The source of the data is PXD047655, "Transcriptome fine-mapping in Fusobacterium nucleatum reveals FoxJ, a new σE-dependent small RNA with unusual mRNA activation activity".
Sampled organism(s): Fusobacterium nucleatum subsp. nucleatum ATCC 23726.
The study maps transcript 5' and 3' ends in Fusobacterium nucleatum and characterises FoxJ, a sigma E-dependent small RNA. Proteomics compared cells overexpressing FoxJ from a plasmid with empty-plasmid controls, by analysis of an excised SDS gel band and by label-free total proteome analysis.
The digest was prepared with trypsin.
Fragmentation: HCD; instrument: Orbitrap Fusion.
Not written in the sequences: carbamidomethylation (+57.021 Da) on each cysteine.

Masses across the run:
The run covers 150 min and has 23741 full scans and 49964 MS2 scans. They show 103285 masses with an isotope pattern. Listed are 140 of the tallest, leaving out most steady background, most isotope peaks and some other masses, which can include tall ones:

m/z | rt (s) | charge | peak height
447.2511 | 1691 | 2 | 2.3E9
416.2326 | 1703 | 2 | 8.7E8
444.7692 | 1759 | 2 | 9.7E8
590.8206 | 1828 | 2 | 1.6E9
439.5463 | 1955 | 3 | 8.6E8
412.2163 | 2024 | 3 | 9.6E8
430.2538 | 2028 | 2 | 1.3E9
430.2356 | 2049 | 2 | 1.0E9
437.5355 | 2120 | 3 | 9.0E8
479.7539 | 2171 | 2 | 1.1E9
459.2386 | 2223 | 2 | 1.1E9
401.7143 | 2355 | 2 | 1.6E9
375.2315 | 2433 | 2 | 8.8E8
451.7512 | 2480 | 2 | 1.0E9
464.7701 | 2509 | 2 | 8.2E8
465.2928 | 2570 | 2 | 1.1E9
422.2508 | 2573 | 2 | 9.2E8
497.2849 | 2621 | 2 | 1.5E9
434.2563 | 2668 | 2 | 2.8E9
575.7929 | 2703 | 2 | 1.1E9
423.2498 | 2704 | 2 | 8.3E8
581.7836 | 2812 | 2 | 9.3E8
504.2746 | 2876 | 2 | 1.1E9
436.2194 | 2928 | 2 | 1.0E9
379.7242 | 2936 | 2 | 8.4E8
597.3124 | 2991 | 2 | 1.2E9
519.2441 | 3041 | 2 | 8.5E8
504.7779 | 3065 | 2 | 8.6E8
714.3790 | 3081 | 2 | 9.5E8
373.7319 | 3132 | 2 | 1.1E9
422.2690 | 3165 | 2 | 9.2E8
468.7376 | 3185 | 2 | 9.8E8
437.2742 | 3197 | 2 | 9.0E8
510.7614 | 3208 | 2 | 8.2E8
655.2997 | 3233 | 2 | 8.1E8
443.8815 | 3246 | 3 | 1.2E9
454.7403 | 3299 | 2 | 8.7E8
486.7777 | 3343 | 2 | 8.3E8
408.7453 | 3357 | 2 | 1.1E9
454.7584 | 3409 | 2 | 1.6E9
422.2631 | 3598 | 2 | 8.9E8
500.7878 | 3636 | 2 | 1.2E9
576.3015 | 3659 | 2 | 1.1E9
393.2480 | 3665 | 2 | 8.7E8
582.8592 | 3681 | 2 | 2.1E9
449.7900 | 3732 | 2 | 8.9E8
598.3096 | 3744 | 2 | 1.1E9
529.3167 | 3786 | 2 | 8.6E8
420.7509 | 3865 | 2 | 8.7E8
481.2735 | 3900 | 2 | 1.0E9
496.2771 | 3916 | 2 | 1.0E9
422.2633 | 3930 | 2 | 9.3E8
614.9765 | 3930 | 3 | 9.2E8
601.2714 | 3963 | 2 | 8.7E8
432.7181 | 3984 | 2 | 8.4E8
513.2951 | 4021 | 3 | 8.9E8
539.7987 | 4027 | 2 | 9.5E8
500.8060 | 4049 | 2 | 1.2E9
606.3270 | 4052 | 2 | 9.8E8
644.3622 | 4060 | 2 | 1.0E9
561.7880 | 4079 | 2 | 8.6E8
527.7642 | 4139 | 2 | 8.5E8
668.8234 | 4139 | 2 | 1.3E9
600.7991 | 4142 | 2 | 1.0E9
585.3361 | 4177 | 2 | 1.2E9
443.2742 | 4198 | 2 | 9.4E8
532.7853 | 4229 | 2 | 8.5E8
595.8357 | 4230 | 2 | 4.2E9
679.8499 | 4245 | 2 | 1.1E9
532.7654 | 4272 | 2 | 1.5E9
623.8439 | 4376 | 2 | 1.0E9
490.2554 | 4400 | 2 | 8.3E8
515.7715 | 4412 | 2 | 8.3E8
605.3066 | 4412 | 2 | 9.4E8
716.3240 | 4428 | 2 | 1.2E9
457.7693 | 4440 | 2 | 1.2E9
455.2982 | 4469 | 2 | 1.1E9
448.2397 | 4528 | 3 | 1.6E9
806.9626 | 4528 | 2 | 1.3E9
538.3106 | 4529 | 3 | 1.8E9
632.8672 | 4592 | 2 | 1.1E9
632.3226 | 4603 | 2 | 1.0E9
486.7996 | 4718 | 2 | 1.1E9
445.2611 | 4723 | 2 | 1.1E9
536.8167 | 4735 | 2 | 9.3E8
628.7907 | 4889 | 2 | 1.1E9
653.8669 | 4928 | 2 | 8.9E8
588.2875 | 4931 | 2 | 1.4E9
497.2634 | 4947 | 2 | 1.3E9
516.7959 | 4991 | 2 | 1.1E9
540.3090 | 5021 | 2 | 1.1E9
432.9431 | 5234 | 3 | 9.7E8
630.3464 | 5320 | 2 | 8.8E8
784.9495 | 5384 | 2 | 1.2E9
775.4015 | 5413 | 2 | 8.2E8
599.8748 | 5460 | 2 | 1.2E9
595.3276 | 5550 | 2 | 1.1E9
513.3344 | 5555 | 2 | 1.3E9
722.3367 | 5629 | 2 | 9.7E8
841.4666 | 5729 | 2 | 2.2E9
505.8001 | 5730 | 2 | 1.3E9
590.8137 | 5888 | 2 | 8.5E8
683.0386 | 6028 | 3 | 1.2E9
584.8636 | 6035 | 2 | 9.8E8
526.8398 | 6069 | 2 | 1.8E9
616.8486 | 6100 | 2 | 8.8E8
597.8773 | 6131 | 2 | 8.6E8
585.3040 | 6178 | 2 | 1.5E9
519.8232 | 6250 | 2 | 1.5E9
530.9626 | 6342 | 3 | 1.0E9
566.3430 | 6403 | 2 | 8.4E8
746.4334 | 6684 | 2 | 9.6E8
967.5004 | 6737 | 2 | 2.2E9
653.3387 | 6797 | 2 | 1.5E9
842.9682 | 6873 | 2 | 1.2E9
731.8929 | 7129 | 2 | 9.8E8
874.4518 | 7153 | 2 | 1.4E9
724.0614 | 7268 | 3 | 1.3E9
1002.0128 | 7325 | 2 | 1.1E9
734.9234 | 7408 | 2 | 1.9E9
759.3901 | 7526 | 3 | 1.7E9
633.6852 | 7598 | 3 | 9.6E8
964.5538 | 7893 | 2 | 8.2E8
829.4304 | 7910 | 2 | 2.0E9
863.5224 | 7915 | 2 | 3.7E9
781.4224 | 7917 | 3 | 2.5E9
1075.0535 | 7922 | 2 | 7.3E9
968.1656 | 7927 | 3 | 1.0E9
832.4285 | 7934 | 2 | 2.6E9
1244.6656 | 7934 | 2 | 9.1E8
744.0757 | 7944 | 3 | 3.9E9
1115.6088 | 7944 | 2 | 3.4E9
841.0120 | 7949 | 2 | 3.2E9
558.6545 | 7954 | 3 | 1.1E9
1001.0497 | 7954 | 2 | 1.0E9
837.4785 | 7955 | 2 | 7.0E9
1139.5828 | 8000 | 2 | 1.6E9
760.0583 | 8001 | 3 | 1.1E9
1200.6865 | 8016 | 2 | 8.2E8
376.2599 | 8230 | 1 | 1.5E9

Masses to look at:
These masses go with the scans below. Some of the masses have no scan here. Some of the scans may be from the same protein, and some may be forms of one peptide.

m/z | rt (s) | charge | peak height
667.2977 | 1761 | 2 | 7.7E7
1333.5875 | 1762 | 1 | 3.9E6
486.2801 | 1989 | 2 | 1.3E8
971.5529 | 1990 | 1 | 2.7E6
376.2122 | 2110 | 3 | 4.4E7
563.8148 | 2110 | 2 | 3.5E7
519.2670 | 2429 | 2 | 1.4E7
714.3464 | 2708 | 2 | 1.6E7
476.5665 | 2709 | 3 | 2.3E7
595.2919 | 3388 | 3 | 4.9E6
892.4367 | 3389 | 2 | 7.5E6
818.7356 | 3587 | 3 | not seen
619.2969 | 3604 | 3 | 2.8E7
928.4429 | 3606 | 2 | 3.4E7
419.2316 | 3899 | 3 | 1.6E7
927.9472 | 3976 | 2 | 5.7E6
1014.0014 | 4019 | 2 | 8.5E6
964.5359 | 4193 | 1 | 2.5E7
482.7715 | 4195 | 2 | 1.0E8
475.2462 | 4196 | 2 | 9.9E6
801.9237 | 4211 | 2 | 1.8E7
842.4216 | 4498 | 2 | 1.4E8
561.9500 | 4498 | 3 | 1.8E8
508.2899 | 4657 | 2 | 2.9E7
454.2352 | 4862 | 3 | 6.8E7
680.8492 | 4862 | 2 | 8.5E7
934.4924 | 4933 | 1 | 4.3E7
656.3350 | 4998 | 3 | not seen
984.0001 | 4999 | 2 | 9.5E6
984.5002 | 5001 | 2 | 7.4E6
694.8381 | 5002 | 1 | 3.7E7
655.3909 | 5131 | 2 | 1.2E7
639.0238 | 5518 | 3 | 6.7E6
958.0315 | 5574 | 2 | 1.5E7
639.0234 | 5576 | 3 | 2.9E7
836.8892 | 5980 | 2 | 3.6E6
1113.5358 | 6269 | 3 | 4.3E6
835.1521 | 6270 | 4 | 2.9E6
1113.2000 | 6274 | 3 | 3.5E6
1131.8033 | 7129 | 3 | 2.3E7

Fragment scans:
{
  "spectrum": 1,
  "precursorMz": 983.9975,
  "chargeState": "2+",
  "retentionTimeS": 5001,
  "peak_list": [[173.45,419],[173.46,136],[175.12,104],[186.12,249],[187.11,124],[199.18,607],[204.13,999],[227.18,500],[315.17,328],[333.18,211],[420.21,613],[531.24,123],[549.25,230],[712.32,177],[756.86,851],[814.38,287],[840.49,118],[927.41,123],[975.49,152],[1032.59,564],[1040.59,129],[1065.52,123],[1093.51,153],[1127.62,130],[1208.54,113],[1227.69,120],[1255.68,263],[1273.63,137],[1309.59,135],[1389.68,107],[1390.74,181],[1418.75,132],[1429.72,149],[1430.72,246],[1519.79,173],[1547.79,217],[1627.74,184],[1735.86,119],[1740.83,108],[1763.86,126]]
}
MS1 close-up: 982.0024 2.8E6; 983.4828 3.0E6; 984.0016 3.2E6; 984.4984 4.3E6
Ions assigned: 186.12: y2-H2O, 187.11: y2-NH3, 199.18: a2, 204.13: y2, 227.18: b2, 315.17: y3-H2O, 333.18: y3, 420.21: y4, 531.24: y5-H2O, 549.25: y5, 712.32: y6, 756.86: y13^2, 814.38: y14^2, 927.41: y8, 975.49: precursor-NH3^2, 1040.59: b9, 1127.62: b10, 1227.69: a11, 1255.68: b11, 1418.75: b12, 1519.79: a13, 1547.79: b13, 1627.74: y14, 1735.86: a15, 1740.83: y15, 1763.86: b15
Proposed sequence: ILLN(deam)GRLQMSQYESEGK (90%)

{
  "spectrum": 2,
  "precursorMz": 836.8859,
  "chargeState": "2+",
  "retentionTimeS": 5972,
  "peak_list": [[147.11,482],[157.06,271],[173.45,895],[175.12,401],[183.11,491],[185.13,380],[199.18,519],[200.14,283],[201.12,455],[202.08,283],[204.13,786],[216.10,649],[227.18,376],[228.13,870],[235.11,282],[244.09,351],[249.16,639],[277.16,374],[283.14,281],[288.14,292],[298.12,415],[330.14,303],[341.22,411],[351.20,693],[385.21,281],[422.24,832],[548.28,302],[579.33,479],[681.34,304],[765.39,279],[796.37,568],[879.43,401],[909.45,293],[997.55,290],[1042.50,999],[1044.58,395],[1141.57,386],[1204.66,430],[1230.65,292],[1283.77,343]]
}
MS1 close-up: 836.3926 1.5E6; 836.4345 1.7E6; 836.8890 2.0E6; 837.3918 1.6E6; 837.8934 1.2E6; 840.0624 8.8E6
Ions assigned: 147.11: y1, 202.08: b2, 204.13: y2, 330.14: b3, 351.20: y3, 422.24: y4, 681.34: y6, 796.37: y7, 909.45: y8
Proposed sequence: NSQTADFIN(deam)CVAFGK (99%)

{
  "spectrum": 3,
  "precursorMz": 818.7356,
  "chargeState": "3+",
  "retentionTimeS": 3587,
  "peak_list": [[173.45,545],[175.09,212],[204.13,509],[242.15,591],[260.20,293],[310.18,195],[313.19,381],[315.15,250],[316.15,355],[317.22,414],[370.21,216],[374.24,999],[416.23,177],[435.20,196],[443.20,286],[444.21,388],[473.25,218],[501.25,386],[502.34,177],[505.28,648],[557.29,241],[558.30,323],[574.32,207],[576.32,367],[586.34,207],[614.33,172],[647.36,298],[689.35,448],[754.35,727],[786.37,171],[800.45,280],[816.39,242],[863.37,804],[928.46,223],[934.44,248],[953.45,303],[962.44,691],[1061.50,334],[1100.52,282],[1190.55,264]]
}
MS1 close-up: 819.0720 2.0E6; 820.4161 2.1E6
Ions assigned: 260.20: y2, 435.20: b3, 557.29: y5-NH3, 574.32: y5, 689.35: y6, 863.37: b7, 934.44: a8, 962.44: b8, 1061.50: b9, 1190.55: b10
Proposed sequence: RYDENGQVVEQATFKN(deam)GQEIK (90%)

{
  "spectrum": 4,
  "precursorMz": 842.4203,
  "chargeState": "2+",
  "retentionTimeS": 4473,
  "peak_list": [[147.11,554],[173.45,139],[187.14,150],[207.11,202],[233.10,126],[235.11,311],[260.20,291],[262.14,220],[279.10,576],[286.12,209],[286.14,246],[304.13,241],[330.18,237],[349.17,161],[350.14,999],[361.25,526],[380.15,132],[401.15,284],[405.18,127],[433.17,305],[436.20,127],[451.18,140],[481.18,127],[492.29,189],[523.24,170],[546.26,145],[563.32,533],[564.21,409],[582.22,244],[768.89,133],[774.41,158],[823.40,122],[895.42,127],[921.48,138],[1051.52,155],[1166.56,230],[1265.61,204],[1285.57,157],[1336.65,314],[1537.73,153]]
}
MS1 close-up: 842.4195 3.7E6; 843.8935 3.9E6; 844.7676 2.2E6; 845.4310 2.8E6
Ions assigned: 147.11: y1, 207.11: a2, 235.11: b2, 262.14: y2, 286.14: internal AVD, 330.18: b3-H2O, 349.17: y3, 436.20: y4, 523.24: y5, 768.89: y14^2, 895.42: y8, 1051.52: y9, 1265.61: y11, 1336.65: y12, 1537.73: b14
Proposed sequence: FSIAVDRPFQSSSDK (99%)

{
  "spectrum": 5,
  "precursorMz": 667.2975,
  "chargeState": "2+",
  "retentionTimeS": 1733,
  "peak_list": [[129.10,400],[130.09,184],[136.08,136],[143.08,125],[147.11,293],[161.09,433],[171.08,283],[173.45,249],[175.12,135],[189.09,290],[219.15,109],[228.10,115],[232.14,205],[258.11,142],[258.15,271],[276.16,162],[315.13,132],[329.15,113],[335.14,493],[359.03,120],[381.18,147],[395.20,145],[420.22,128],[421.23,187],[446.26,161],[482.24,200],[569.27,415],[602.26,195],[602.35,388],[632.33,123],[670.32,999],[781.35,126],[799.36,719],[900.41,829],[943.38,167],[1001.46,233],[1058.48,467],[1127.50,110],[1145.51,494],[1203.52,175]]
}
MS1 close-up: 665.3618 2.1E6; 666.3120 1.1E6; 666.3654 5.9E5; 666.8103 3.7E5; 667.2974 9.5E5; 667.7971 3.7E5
Ions assigned: 136.08: immonium Y, 161.09: a2, 171.08: b2-H2O, 175.12: y1, 189.09: b2, 232.14: y2, 258.11: b3-H2O, 315.13: b4-H2O, 395.20: y3, 482.24: y4, 569.27: y5, 670.32: y6, 781.35: y7-H2O, 799.36: y7, 900.41: y8, 1001.46: y9, 1058.48: y10, 1127.50: y11-H2O, 1145.51: y11
Proposed sequence: TSSGTTETSSYGR (99%)

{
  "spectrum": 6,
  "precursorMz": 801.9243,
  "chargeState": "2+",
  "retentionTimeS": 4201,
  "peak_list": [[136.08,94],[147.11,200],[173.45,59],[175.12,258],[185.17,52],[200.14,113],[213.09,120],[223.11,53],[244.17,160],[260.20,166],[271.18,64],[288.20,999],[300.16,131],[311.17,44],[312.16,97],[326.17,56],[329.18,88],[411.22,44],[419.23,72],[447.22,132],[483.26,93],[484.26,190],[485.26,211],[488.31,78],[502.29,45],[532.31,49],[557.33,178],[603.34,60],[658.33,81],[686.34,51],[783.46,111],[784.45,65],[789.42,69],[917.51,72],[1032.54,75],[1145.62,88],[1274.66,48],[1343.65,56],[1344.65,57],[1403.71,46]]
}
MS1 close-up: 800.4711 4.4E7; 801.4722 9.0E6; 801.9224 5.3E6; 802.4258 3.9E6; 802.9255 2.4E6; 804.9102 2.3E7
Ions assigned: 147.11: y1, 200.14: b2, 260.20: y2, 311.17: b3-H2O, 312.16: b3-NH3, 329.18: b3, 488.31: y4, 603.34: y5, 686.34: b6, 789.42: y6, 917.51: y7, 1032.54: y8, 1145.62: y9, 1274.66: y10, 1343.65: b11, 1344.65: b11 13C, 1403.71: y11
Proposed sequence: AKEELDKWDEVIK (99%)

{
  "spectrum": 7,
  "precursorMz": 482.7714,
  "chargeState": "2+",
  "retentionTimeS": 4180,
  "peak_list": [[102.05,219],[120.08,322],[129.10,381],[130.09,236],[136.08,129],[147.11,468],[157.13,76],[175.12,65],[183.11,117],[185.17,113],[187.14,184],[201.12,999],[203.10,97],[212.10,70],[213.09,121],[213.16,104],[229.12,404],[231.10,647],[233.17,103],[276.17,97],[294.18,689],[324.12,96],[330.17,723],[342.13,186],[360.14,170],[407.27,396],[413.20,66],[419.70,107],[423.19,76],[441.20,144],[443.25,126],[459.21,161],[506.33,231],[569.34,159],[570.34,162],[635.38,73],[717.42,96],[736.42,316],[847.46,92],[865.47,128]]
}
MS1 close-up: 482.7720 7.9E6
Ions assigned: 102.05: immonium E, 120.08: immonium F, 129.10: y1-H2O, 130.09: y1-NH3, 147.11: y1, 185.17: internal VL-CO, 201.12: a2, 203.10: internal ET-CO, 213.09: internal ET-H2O, 213.16: internal VL, 229.12: b2, 231.10: internal ET, 276.17: y2-H2O, 294.18: y2, 330.17: b3, 342.13: internal ETE-H2O, 360.14: internal ETE, 407.27: y3, 441.20: b4-H2O, 443.25: internal TEVL, 459.21: b4, 506.33: y4, 635.38: y5, 736.42: y6, 847.46: y7-H2O, 865.47: y7
Proposed sequence: VETEVLFK (99%)

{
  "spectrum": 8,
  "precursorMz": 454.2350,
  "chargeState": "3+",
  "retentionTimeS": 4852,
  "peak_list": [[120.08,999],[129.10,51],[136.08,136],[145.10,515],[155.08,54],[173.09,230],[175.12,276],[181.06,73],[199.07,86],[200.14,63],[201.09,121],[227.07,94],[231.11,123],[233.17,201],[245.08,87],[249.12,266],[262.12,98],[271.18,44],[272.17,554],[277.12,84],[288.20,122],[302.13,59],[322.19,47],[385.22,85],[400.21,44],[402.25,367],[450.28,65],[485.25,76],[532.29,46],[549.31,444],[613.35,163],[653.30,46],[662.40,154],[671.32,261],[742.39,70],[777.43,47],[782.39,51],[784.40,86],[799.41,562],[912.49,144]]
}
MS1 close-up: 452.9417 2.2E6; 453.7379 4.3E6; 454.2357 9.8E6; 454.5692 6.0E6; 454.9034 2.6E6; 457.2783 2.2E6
Ions assigned: 120.08: immonium F, 129.10: y1-H2O, 136.08: immonium Y, 145.10: a2, 155.08: b2-H2O, 173.09: b2, 201.09: internal AE, 249.12: internal EF-CO, 277.12: internal EF, 302.13: b3, 400.21: y6^2, 450.28: y3, 613.35: y4, 742.39: y5, 782.39: y6-NH3, 799.41: y6, 912.49: y7
Proposed sequence: TAEFIGEYFRK (99%)
Another precursor seems to contribute: EDLFNIR/2 at m/z 453.74, with 175.12: y1, 245.08: b2, 288.20: y2, 402.25: y3, 549.31: y4, 662.40: y5, 777.43: y6

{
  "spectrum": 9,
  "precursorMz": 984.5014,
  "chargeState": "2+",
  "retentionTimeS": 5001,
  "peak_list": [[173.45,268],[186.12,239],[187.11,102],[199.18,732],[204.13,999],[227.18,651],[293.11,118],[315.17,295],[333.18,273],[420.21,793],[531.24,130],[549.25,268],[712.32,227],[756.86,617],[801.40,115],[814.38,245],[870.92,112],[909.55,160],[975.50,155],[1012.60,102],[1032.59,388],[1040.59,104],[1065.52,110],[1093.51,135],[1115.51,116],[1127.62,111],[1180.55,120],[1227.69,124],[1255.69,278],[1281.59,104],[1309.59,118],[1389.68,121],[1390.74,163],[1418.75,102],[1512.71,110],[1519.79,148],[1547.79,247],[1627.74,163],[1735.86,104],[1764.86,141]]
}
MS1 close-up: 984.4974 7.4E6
Ions assigned: 186.12: y2-H2O, 187.11: y2-NH3, 199.18: a2, 204.13: y2, 227.18: b2, 293.11: internal YE, 315.17: y3-H2O, 333.18: y3, 420.21: y4, 531.24: y5-H2O, 549.25: y5, 712.32: y6, 756.86: y13^2, 814.38: y14^2, 870.92: y15^2, 909.55: b8, 975.50: precursor-NH3^2, 1012.60: a9, 1040.59: b9, 1127.62: b10, 1227.69: a11, 1255.69: b11, 1281.59: y11-H2O, 1418.75: b12, 1512.71: y13, 1519.79: a13, 1547.79: b13, 1627.74: y14
Proposed sequence: ILLN(deam)GRLQMSQYESEGK picked at isotope +1 (90%)

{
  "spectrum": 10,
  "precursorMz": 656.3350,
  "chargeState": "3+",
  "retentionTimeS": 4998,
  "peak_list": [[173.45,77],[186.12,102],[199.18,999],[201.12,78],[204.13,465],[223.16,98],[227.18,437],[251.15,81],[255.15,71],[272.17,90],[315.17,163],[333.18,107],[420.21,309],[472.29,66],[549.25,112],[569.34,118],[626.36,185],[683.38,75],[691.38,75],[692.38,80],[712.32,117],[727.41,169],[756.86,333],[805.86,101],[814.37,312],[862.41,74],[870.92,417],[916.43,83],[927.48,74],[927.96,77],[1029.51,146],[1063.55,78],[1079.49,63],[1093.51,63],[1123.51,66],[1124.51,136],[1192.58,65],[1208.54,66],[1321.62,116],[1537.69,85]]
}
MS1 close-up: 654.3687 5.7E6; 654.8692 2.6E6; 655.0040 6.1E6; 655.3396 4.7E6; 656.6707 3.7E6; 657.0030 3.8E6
Same neutral mass as scan 1, in a different charge state and at about the same time. Recurring here: scan 1's b2, y2, y3, y4, y5, y6, y13^2 and y14^2.
Ions assigned: 186.12: y2-H2O, 199.18: a2, 204.13: y2, 227.18: b2, 315.17: y3-H2O, 333.18: y3, 420.21: y4, 549.25: y5, 712.32: y6, 756.86: y13^2, 805.86: y14-NH3^2, 814.37: y14^2, 862.41: y15-NH3^2, 870.92: y15^2
Proposed sequence: ILLN(deam)GRLQMSQYESEGK (98%)

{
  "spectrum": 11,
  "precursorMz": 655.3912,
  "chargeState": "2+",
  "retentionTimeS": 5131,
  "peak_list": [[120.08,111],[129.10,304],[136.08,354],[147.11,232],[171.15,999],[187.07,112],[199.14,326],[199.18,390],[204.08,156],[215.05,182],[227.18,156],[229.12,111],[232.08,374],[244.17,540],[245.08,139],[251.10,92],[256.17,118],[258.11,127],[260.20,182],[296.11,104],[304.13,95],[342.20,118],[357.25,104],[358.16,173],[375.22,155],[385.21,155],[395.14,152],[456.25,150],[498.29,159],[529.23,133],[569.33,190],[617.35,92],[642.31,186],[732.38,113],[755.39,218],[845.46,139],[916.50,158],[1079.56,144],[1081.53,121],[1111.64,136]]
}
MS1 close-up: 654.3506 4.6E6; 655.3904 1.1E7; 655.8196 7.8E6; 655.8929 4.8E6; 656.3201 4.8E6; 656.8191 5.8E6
Ions assigned: 129.10: y1-H2O, 147.11: y1, 171.15: a2, 199.14: b2, 244.17: y2, 256.17: b3, 258.11: internal GEA, 357.25: y3, 385.21: b4, 456.25: b5, 1111.64: y11
Proposed sequence: VVGEAGDVILIPK (99%)
Another precursor seems to contribute: ACYALDEIDLK/2 at m/z 655.82, with 232.08: b2, 260.20: y2, 375.22: y3, 395.14: b3, 617.35: y5, 732.38: y6, 845.46: y7, 916.50: y8, 1079.56: y9

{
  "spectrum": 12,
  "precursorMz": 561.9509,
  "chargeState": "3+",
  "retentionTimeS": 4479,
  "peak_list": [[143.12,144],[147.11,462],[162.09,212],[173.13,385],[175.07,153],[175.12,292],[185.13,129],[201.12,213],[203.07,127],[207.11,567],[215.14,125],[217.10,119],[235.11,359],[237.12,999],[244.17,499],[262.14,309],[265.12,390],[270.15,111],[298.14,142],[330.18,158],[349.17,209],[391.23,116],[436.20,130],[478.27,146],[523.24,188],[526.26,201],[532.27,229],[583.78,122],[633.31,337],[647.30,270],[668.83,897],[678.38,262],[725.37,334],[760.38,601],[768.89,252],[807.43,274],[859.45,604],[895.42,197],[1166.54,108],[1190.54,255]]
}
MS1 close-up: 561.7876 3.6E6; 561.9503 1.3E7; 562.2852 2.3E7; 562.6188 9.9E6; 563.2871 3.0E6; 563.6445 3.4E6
The same neutral mass as scan 4, at another charge and at about the same time. Shared peaks include that scan's b2, y1, y2, y3, y4, y5, y8 and y14^2.
Ions assigned: 147.11: y1, 173.13: internal SI-CO, 175.07: internal SS, 185.13: internal IA, 201.12: internal SI, 203.07: internal SD, 207.11: a2, 217.10: b2-H2O, 235.11: b2, 262.14: y2, 330.18: b3-H2O, 349.17: y3, 436.20: y4, 523.24: y5, 526.26: y9^2, 583.78: y10^2, 633.31: y11^2, 668.83: y12^2, 725.37: y13^2, 768.89: y14^2, 895.42: y8, 1166.54: y10
Proposed sequence: FSIAVDRPFQSSSDK (99%)

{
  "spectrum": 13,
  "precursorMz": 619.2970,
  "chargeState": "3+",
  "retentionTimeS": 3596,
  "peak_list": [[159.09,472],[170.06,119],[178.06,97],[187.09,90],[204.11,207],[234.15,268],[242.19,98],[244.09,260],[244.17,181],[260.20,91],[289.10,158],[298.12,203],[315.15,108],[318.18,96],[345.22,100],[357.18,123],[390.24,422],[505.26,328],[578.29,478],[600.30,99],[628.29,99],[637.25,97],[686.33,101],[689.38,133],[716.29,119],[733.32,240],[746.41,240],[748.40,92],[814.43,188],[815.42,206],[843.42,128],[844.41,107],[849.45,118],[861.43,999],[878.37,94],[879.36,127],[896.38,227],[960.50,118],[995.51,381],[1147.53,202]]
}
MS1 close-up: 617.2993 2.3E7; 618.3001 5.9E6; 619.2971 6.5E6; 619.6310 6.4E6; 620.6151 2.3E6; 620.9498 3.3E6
Ions assigned: 234.15: y2, 244.09: internal EN, 357.18: internal N(deam)GAL, 390.24: y4, 505.26: y5, 689.38: y7, 716.29: b6-NH3, 733.32: b6, 746.41: y8, 843.42: y9-H2O, 844.41: y9-NH3, 861.43: y9, 878.37: b7-H2O, 879.36: b7-NH3, 896.38: b7, 960.50: y10
Proposed sequence: MKTEENYVN(deam)GALDGVSK (90%)

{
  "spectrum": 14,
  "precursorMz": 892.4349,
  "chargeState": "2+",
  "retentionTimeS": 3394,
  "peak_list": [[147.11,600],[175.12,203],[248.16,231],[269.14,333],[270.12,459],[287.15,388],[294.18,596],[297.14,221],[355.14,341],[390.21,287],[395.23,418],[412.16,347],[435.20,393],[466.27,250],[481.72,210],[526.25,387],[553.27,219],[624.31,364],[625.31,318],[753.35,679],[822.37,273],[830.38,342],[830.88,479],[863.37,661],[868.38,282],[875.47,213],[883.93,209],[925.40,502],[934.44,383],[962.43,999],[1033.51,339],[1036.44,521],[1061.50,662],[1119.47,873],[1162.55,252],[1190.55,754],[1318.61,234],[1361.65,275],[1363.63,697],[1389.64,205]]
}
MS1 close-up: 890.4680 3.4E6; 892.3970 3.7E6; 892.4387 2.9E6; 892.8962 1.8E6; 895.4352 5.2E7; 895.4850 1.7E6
Relative to scan 3, the neutral mass is about 670.33 Da lighter. Shared peaks include scan 3's b3, b7, b8, b9 and b10.
Ions assigned: 147.11: y1, 294.18: y2, 395.23: y3, 435.20: b3, 466.27: y4, 481.72: b8^2, 863.37: b7, 883.93: precursor-NH3^2, 934.44: a8, 962.43: b8, 1033.51: a9, 1061.50: b9, 1162.55: a10, 1190.55: b10, 1318.61: b11, 1361.65: a12, 1389.64: b12
Proposed sequence: RYDENGQVVEQATFK (99%)

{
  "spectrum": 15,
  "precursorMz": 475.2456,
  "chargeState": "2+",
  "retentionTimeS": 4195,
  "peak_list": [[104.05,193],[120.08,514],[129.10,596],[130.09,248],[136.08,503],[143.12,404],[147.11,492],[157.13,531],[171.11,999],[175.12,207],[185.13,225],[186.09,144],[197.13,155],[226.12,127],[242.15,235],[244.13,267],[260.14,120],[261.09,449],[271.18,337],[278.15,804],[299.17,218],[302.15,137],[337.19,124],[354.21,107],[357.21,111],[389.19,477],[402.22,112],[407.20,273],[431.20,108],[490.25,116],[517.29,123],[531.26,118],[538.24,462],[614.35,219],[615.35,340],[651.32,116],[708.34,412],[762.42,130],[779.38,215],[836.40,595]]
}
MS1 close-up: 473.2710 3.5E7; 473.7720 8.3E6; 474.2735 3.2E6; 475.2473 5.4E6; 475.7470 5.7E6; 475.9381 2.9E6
Ions assigned: 104.05: immonium M, 129.10: y1-H2O, 130.09: y1-NH3, 143.12: a2, 147.11: y1, 171.11: b2, 186.09: internal GAG, 242.15: b3, 260.14: y2-H2O, 261.09: internal ME, 271.18: a4, 278.15: y2, 299.17: b4, 302.15: internal GLM, 389.19: y3-H2O, 407.20: y3, 431.20: internal GLME, 538.24: y4, 651.32: y5, 708.34: y6, 779.38: y7, 836.40: y8
Proposed sequence: LGAGLMEMK (99%)

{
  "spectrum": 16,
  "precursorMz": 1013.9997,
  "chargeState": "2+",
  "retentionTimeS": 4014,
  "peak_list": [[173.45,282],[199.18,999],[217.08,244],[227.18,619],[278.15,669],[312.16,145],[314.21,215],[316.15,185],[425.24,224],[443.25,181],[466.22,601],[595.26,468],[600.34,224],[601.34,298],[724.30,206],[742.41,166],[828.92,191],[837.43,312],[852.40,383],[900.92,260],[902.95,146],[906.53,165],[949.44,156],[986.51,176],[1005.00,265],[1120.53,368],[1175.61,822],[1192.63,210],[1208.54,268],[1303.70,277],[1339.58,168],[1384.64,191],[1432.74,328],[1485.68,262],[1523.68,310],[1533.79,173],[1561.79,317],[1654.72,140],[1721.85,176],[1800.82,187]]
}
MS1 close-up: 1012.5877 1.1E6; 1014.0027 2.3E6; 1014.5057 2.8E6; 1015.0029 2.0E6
Ions assigned: 199.18: a2, 217.08: internal SE, 227.18: b2, 278.15: y2, 314.21: b3, 316.15: internal SEV, 425.24: b4-H2O, 443.25: b4, 466.22: y4, 595.26: y5, 724.30: y6, 852.40: y7, 900.92: y15^2, 1005.00: precursor-H2O^2, 1175.61: b10, 1303.70: b11, 1384.64: y11, 1432.74: b12, 1485.68: y12, 1533.79: a13, 1561.79: b13, 1800.82: y15
Proposed sequence: LLSEVTFRNDKEEGMMK (99%)

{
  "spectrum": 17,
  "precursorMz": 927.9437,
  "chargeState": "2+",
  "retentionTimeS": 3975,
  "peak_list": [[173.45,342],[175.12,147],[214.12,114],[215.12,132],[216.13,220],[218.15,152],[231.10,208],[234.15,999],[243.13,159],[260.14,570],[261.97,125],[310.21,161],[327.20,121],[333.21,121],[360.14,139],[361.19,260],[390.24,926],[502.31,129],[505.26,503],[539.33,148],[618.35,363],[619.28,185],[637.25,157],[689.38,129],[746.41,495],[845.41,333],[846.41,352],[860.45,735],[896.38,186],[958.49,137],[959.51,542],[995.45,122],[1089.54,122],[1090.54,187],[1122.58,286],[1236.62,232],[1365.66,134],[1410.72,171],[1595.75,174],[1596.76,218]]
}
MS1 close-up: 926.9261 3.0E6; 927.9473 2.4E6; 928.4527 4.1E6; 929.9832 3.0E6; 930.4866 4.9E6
Compared with scan 13, this peptide measures about 1.00 Da lighter. Recurring here: scan 13's b7, y2, y4, y5, y7 and y8. Moved by the same mass: scan 13's y9 to 860.45, y10 to 959.51.
Ions assigned: 214.12: internal VN, 216.13: y2-H2O, 231.10: internal TE, 234.15: y2, 260.14: b2, 333.21: y3, 360.14: internal TEE, 361.19: b3, 390.24: y4, 505.26: y5, 618.35: y6, 619.28: b5, 689.38: y7, 746.41: y8, 860.45: y9, 896.38: b7, 959.51: y10, 995.45: b8, 1122.58: y11, 1236.62: y12, 1365.66: y13, 1595.75: y15, 1596.76: y15 13C
Proposed sequence: MKTEENYVNGALDGVSK (90%)

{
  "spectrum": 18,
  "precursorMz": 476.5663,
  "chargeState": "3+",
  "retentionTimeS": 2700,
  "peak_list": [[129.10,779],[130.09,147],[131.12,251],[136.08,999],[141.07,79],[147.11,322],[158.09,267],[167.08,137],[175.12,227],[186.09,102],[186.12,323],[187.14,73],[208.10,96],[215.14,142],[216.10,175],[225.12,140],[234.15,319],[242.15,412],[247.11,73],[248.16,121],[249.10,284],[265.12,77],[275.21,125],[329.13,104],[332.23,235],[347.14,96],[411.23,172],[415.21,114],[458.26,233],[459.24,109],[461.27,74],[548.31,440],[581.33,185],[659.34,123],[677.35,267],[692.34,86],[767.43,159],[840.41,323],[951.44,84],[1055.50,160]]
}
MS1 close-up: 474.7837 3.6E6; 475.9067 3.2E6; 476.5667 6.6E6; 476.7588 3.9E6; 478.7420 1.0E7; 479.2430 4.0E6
Ions assigned: 129.10: y1-H2O, 130.09: y1-NH3, 136.08: immonium Y, 147.11: y1, 186.12: internal GK, 216.10: internal SQ, 225.12: b2-NH3, 242.15: b2, 275.21: y2, 329.13: internal QMS-H2O, 332.23: y3, 347.14: internal QMS, 461.27: y4, 548.31: y5, 659.34: y6-H2O, 677.35: y6, 840.41: y7, 951.44: y8-NH3, 1055.50: y9
Proposed sequence: LQMSQYESEGKK (99%)

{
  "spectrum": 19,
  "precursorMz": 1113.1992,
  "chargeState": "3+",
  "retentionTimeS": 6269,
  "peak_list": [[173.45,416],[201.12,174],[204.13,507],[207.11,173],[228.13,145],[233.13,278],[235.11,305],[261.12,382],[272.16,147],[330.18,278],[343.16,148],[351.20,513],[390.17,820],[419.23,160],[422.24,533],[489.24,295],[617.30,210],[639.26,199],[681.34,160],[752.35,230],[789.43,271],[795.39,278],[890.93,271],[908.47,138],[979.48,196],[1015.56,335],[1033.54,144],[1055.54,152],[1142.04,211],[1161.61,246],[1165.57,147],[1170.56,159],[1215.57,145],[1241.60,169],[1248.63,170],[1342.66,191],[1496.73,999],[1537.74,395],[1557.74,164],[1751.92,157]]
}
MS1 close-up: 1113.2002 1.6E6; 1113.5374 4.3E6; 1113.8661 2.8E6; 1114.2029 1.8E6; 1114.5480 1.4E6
Relative to scan 2, this peptide measures about 1664.82 Da heavier. Recurring here: that scan's y2, y3, y4 and y6.
Ions assigned: 201.12: internal SI, 204.13: y2, 207.11: a2, 228.13: internal IN, 235.11: b2, 272.16: internal SIA, 330.18: b3-H2O, 351.20: y3, 419.23: b4, 422.24: y4, 681.34: y6, 789.43: b7, 795.39: y7, 890.93: b16^2, 908.47: y8, 1033.54: b9, 1055.54: y9, 1142.04: b21^2, 1161.61: b10, 1170.56: y10, 1215.57: b22^2, 1241.60: y11, 1248.63: b11, 1342.66: y12, 1537.74: b14, 1557.74: y14
Proposed sequence: FSIAVDRPFQSSSDKN(deam)SQTADFINCVAFGK (95%)

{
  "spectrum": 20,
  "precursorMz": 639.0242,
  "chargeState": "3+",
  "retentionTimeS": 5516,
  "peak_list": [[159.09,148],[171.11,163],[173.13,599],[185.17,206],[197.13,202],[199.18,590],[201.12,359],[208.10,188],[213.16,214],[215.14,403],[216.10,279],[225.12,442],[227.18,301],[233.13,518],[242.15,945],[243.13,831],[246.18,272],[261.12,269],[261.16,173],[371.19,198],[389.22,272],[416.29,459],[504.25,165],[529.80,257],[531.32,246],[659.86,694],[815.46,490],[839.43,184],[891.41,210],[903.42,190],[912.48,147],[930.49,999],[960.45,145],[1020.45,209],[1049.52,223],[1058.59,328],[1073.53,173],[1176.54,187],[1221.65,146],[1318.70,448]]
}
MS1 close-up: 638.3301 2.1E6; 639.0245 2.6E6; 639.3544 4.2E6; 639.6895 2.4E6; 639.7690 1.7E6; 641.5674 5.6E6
Ions assigned: 171.11: internal GL, 185.17: internal LV-CO, 213.16: internal LV, 215.14: internal LE-CO, 225.12: b2-NH3, 233.13: internal PY-CO, 242.15: b2, 243.13: internal LE, 246.18: y2, 261.12: internal PY, 371.19: internal QLE, 389.22: internal PYK, 416.29: y4, 504.25: internal PYKN(deam), 529.80: y10^2, 531.32: y5, 659.86: y12^2, 815.46: y8, 912.48: y9-H2O, 930.49: y9, 1058.59: y10, 1221.65: y11, 1318.70: y12
Proposed sequence: LQLEIPYKN(deam)GQVDGLVK (99%)

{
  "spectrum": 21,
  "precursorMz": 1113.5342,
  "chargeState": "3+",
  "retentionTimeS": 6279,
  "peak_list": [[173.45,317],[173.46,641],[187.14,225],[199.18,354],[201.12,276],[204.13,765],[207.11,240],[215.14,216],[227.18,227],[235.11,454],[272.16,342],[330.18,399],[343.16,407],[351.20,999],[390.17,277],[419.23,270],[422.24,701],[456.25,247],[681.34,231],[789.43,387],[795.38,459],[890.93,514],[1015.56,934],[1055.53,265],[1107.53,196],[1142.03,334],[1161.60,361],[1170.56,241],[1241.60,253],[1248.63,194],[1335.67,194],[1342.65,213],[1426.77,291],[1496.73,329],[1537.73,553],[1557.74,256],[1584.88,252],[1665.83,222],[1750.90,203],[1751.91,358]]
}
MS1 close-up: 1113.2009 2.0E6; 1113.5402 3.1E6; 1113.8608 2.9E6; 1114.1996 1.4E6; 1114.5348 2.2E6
Ions assigned: 201.12: internal SI, 204.13: y2, 207.11: a2, 235.11: b2, 272.16: internal SIA, 330.18: b3-H2O, 351.20: y3, 419.23: b4, 422.24: y4, 681.34: y6, 789.43: b7, 795.38: y7, 890.93: b16^2, 1055.53: y9, 1107.53: precursor-NH3^3, 1142.03: b21^2, 1161.60: b10, 1170.56: y10, 1241.60: y11, 1335.67: b12, 1342.65: y12, 1537.73: b14, 1557.74: y14, 1665.83: b15
Proposed sequence: FSIAVDRPFQSSSDKN(deam)SQTADFINCVAFGK picked at isotope +1 (90%)

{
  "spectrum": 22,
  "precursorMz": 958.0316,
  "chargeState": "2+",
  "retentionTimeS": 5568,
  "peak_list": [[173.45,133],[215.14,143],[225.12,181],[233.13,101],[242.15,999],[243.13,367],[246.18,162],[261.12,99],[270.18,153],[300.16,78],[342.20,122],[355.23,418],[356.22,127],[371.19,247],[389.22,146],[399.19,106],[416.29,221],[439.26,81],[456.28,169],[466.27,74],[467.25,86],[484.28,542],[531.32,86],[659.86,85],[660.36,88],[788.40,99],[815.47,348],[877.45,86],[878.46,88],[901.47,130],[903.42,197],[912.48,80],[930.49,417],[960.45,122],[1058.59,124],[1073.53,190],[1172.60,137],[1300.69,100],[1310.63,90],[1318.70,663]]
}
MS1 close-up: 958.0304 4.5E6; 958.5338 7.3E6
Same neutral mass as scan 20, at another charge. Shared peaks include that scan's y2, y4, y5, y8, y9, y10, y12 and y12^2.
Ions assigned: 215.14: internal LE-CO, 225.12: b2-NH3, 233.13: internal PY-CO, 242.15: b2, 243.13: internal LE, 246.18: y2, 261.12: internal PY, 270.18: internal GLV, 355.23: b3, 356.22: internal LEI, 371.19: internal QLE, 389.22: internal PYK, 416.29: y4, 456.28: a4, 466.27: b4-H2O, 467.25: b4-NH3, 484.28: b4, 531.32: y5, 659.86: y12^2, 660.36: y12^2 13C, 815.47: y8, 912.48: y9-H2O, 930.49: y9, 1058.59: y10, 1300.69: y12-H2O, 1318.70: y12
Proposed sequence: LQLEIPYKN(deam)GQVDGLVK (98%)

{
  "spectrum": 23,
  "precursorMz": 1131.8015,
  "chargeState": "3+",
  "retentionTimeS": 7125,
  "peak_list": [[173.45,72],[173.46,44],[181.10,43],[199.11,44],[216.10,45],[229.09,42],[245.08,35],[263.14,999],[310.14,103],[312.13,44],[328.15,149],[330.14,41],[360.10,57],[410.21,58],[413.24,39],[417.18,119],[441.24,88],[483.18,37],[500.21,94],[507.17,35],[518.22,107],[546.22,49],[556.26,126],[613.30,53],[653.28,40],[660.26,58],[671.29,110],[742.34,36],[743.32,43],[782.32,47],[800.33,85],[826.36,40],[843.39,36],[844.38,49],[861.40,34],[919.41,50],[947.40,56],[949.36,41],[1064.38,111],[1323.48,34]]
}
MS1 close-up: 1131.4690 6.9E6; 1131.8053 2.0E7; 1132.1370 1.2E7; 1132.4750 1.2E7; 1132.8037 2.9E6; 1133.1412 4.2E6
Ions assigned: 181.10: internal TP-H2O, 199.11: internal TP, 216.10: internal TN, 229.09: internal NN, 245.08: internal DE, 263.14: y2, 310.14: internal ETP-H2O, 312.13: internal TNN-H2O, 328.15: internal ETP, 330.14: internal TNN, 360.10: internal DDE, 410.21: y3, 417.18: b4, 441.24: internal IETP, 500.21: b5-H2O, 507.17: internal DDEF, 518.22: b5, 546.22: internal PGFDE, 556.26: internal PTEID, 613.30: b6-H2O, 660.26: internal PGFDEN, 671.29: internal PTEIDD, 742.34: b7-H2O, 743.32: b7-NH3, 843.39: b8-H2O, 844.38: b8-NH3, 861.40: b8
Proposed sequence: STNNTIETPGFDENSSDDMGAPTEIDDEFPF picked at isotope +1 (50%); else STNNTIETPGFDEN(deam)SSDDMGAPTEIDDEFPF (10%)
Either deamidation, or the instrument picked a heavier isotope.

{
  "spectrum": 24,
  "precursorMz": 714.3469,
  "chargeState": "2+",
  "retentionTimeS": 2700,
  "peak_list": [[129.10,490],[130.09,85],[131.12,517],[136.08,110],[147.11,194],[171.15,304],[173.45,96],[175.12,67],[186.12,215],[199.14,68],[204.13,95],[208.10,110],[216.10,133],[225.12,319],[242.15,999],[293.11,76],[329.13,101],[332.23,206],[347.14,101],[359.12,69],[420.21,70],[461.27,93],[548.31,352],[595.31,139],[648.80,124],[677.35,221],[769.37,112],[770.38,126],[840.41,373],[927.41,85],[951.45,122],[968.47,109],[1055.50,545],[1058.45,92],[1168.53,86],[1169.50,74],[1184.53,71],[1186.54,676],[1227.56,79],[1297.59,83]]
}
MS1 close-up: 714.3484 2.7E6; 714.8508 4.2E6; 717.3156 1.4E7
Same neutral mass as scan 18, in a different charge state and at about the same time. Shared peaks include that scan's b2, y1, y3, y4, y5, y6, y7 and y9.
Ions assigned: 129.10: y1-H2O, 130.09: y1-NH3, 136.08: immonium Y, 147.11: y1, 186.12: internal GK, 216.10: internal SQ, 225.12: b2-NH3, 242.15: b2, 293.11: internal YE, 329.13: internal QMS-H2O, 332.23: y3, 347.14: internal QMS, 461.27: y4, 548.31: y5, 648.80: y11-H2O^2, 677.35: y6, 840.41: y7, 951.45: y8-NH3, 968.47: y8, 1055.50: y9, 1168.53: y10-H2O, 1186.54: y10, 1297.59: y11-NH3
Proposed sequence: LQMSQYESEGKK (98%)

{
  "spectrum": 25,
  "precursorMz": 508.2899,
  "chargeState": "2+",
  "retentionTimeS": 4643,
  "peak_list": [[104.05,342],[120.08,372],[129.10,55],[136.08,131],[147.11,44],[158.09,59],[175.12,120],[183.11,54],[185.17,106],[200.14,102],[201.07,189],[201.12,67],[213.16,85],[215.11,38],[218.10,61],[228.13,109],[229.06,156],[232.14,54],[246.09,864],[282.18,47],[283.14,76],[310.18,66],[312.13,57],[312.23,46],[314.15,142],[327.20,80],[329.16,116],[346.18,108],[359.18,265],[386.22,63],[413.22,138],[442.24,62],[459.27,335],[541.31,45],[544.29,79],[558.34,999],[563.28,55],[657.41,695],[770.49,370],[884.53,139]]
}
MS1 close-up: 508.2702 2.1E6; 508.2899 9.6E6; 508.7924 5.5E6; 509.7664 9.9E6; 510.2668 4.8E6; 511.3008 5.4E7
Ions assigned: 104.05: immonium M, 158.09: y1-NH3, 175.12: y1, 185.17: internal LV-CO, 200.14: internal NL-CO, 213.16: internal LV, 215.11: y2-NH3, 218.10: a2, 228.13: internal NL, 229.06: b2-NH3, 232.14: y2, 246.09: b2, 312.23: internal LVV, 327.20: internal NLV, 329.16: y3-NH3, 346.18: y3, 359.18: b3, 442.24: y4-NH3, 459.27: y4, 541.31: y5-NH3, 558.34: y5, 657.41: y6, 770.49: y7, 884.53: y8
Proposed sequence: MNLVVLNGR (70%); else MNIVVLNGR (25%)
The I/L forms fit the peaks equally well.

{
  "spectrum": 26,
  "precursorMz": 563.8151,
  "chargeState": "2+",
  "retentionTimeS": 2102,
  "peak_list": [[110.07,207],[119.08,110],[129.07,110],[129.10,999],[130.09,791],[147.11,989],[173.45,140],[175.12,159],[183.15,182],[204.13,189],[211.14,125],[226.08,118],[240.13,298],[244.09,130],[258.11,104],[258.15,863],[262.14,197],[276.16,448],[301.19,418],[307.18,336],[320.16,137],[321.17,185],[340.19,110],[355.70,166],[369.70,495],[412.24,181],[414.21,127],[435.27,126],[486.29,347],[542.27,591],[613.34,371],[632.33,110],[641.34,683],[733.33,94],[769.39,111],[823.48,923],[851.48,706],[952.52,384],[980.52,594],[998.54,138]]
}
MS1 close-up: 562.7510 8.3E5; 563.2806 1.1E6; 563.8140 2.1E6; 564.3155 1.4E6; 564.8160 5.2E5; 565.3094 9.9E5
Ions assigned: 129.07: b2, 129.10: y1-H2O, 130.09: y1-NH3, 147.11: y1, 183.15: internal PI-CO, 211.14: internal PI, 258.11: b3, 258.15: y2-H2O, 276.16: y2, 321.17: b6^2, 340.19: internal PIE, 369.70: b7^2, 414.21: internal EQR, 435.27: y7^2, 486.29: y4, 542.27: b5, 613.34: a6, 641.34: b6, 823.48: a8, 851.48: b8, 952.52: a9, 980.52: b9
Proposed sequence: AGEQRVPIEK (98%)

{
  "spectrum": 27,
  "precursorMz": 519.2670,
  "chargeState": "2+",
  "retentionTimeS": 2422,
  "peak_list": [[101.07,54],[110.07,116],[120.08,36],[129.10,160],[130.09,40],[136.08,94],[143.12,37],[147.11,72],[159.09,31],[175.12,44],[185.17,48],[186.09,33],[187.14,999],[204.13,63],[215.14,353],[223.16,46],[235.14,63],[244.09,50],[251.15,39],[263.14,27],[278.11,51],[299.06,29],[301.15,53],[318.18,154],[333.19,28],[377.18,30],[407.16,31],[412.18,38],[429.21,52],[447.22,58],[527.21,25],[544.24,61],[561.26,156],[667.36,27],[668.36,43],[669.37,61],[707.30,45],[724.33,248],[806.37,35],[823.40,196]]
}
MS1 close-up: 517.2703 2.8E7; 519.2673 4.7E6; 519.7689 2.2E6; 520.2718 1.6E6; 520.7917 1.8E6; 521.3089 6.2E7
Ions assigned: 129.10: y1-H2O, 130.09: y1-NH3, 136.08: immonium Y, 147.11: y1, 187.14: a2, 204.13: y2, 215.14: b2, 235.14: internal VY-CO, 244.09: internal NE, 263.14: internal VY, 278.11: internal YN, 301.15: y3-NH3, 318.18: y3, 377.18: internal VYN, 407.16: internal YNE, 429.21: y4-H2O, 447.22: y4, 544.24: y5-NH3, 561.26: y5, 707.30: y6-NH3, 724.33: y6, 806.37: y7-NH3, 823.40: y7
Proposed sequence: TLVYNENGK (99%)

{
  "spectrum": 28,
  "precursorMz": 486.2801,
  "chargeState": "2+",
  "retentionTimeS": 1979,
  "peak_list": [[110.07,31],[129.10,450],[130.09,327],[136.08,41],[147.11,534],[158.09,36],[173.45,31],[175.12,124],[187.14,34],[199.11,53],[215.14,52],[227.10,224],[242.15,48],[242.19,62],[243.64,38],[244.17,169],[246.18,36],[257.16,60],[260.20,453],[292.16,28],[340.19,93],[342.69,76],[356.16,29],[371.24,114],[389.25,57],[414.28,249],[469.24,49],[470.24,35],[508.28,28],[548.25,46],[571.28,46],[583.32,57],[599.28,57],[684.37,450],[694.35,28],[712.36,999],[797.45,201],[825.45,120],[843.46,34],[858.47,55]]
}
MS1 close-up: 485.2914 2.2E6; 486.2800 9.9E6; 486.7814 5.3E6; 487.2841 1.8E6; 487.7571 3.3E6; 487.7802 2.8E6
Ions assigned: 129.10: y1-H2O, 130.09: y1-NH3, 147.11: y1, 187.14: a2, 199.11: internal PE-CO, 215.14: b2, 227.10: internal PE, 242.19: y2-H2O, 243.64: b4^2, 260.20: y2, 292.16: b5^2, 340.19: internal PEL, 371.24: b3, 469.24: b4-NH3, 470.24: internal TRDP, 583.32: b5, 684.37: a6, 694.35: b6-H2O, 712.36: b6, 797.45: a7, 825.45: b7, 858.47: y7
Proposed sequence: LTRDPELK (99%)

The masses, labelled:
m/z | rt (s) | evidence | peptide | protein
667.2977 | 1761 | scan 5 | TSSGTTETSSYGR | ssb
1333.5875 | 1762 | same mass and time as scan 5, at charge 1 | TSSGTTETSSYGR | ssb
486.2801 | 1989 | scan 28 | LTRDPELK | ssb
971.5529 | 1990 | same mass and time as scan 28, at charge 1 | LTRDPELK | ssb
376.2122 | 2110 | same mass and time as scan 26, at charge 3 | AGEQRVPIEK | MORN repeat protein (D5RE83)
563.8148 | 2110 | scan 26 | AGEQRVPIEK | MORN repeat protein (D5RE83)
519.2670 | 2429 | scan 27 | TLVYNENGK | MORN repeat protein (D5RE83)
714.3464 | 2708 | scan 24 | LQMSQYESEGKK | ssb
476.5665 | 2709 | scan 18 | LQMSQYESEGKK | ssb
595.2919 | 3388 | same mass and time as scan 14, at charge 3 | RYDENGQVVEQATFK | MORN repeat protein (D5RE83)
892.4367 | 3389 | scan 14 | RYDENGQVVEQATFK | MORN repeat protein (D5RE83)
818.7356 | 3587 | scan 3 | RYDENGQVVEQATFKN(deam)GQEIK | MORN repeat protein (D5RE83)
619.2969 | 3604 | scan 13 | MKTEENYVN(deam)GALDGVSK | MORN repeat protein (D5RE83)
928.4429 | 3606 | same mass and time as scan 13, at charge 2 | MKTEENYVN(deam)GALDGVSK | MORN repeat protein (D5RE83)
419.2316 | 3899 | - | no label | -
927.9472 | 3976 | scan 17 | MKTEENYVNGALDGVSK | MORN repeat protein (D5RE83)
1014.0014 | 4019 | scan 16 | LLSEVTFRNDKEEGMMK | MORN repeat protein (D5RE83)
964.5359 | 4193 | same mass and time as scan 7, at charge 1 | VETEVLFK | MORN repeat protein (D5RE83)
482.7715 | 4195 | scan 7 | VETEVLFK | MORN repeat protein (D5RE83)
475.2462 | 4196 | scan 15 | LGAGLMEMK | eutQ
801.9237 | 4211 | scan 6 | AKEELDKWDEVIK | Lipoprotein (D5RCQ3)
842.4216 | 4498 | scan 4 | FSIAVDRPFQSSSDK | ssb
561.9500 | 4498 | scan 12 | FSIAVDRPFQSSSDK | ssb
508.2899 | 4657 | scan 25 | MNLVVLNGR (I or L uncertain) | ssb
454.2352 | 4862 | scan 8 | TAEFIGEYFRK | ssb
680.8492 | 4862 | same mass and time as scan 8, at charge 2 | TAEFIGEYFRK | ssb
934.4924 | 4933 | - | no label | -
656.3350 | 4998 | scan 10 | ILLN(deam)GRLQMSQYESEGK | ssb
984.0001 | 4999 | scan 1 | ILLN(deam)GRLQMSQYESEGK | ssb
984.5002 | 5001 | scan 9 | ILLN(deam)GRLQMSQYESEGK picked at isotope +1 | ssb
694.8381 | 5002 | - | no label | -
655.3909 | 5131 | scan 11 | VVGEAGDVILIPK | eutQ
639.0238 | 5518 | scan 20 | LQLEIPYKN(deam)GQVDGLVK | MORN repeat protein (D5RE83)
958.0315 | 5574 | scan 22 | LQLEIPYKN(deam)GQVDGLVK | MORN repeat protein (D5RE83)
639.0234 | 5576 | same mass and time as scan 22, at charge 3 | LQLEIPYKN(deam)GQVDGLVK | MORN repeat protein (D5RE83)
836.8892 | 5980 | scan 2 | NSQTADFIN(deam)CVAFGK | ssb
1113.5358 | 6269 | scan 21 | FSIAVDRPFQSSSDKN(deam)SQTADFINCVAFGK picked at isotope +1 | ssb
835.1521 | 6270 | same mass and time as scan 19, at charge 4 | FSIAVDRPFQSSSDKN(deam)SQTADFINCVAFGK | ssb
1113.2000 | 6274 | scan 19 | FSIAVDRPFQSSSDKN(deam)SQTADFINCVAFGK | ssb
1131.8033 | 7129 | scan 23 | STNNTIETPGFDENSSDDMGAPTEIDDEFPF picked at isotope +1 (uncertain) | ssb, if the peptide is right

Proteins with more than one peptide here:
- Scans 1, 2, 4, 5, 8, 9, 10, 12, 18, 19, 21, 24, 25 and 28: 9 peptides of Single-stranded DNA-binding protein (ssb, Q8RE26). These scans cover residues 1-17, 28-68, 72-89 and 107-119 of its 154 residues. Scan 23 may belong here too.
- Scans 3, 7, 13, 14, 16, 17, 20, 22, 26 and 27: 8 peptides of MORN repeat protein (HMPREF0397_1518, D5RE83). These scans cover residues 19-28, 75-100, 132-139, 180-196 and 204-241 of its 243 residues.
- Scans 11 and 15: 2 peptides of Ethanolamine utilization protein EutQ (eutQ, D5RF27). These scans cover residues 73-81 and 111-123 of its 149 residues.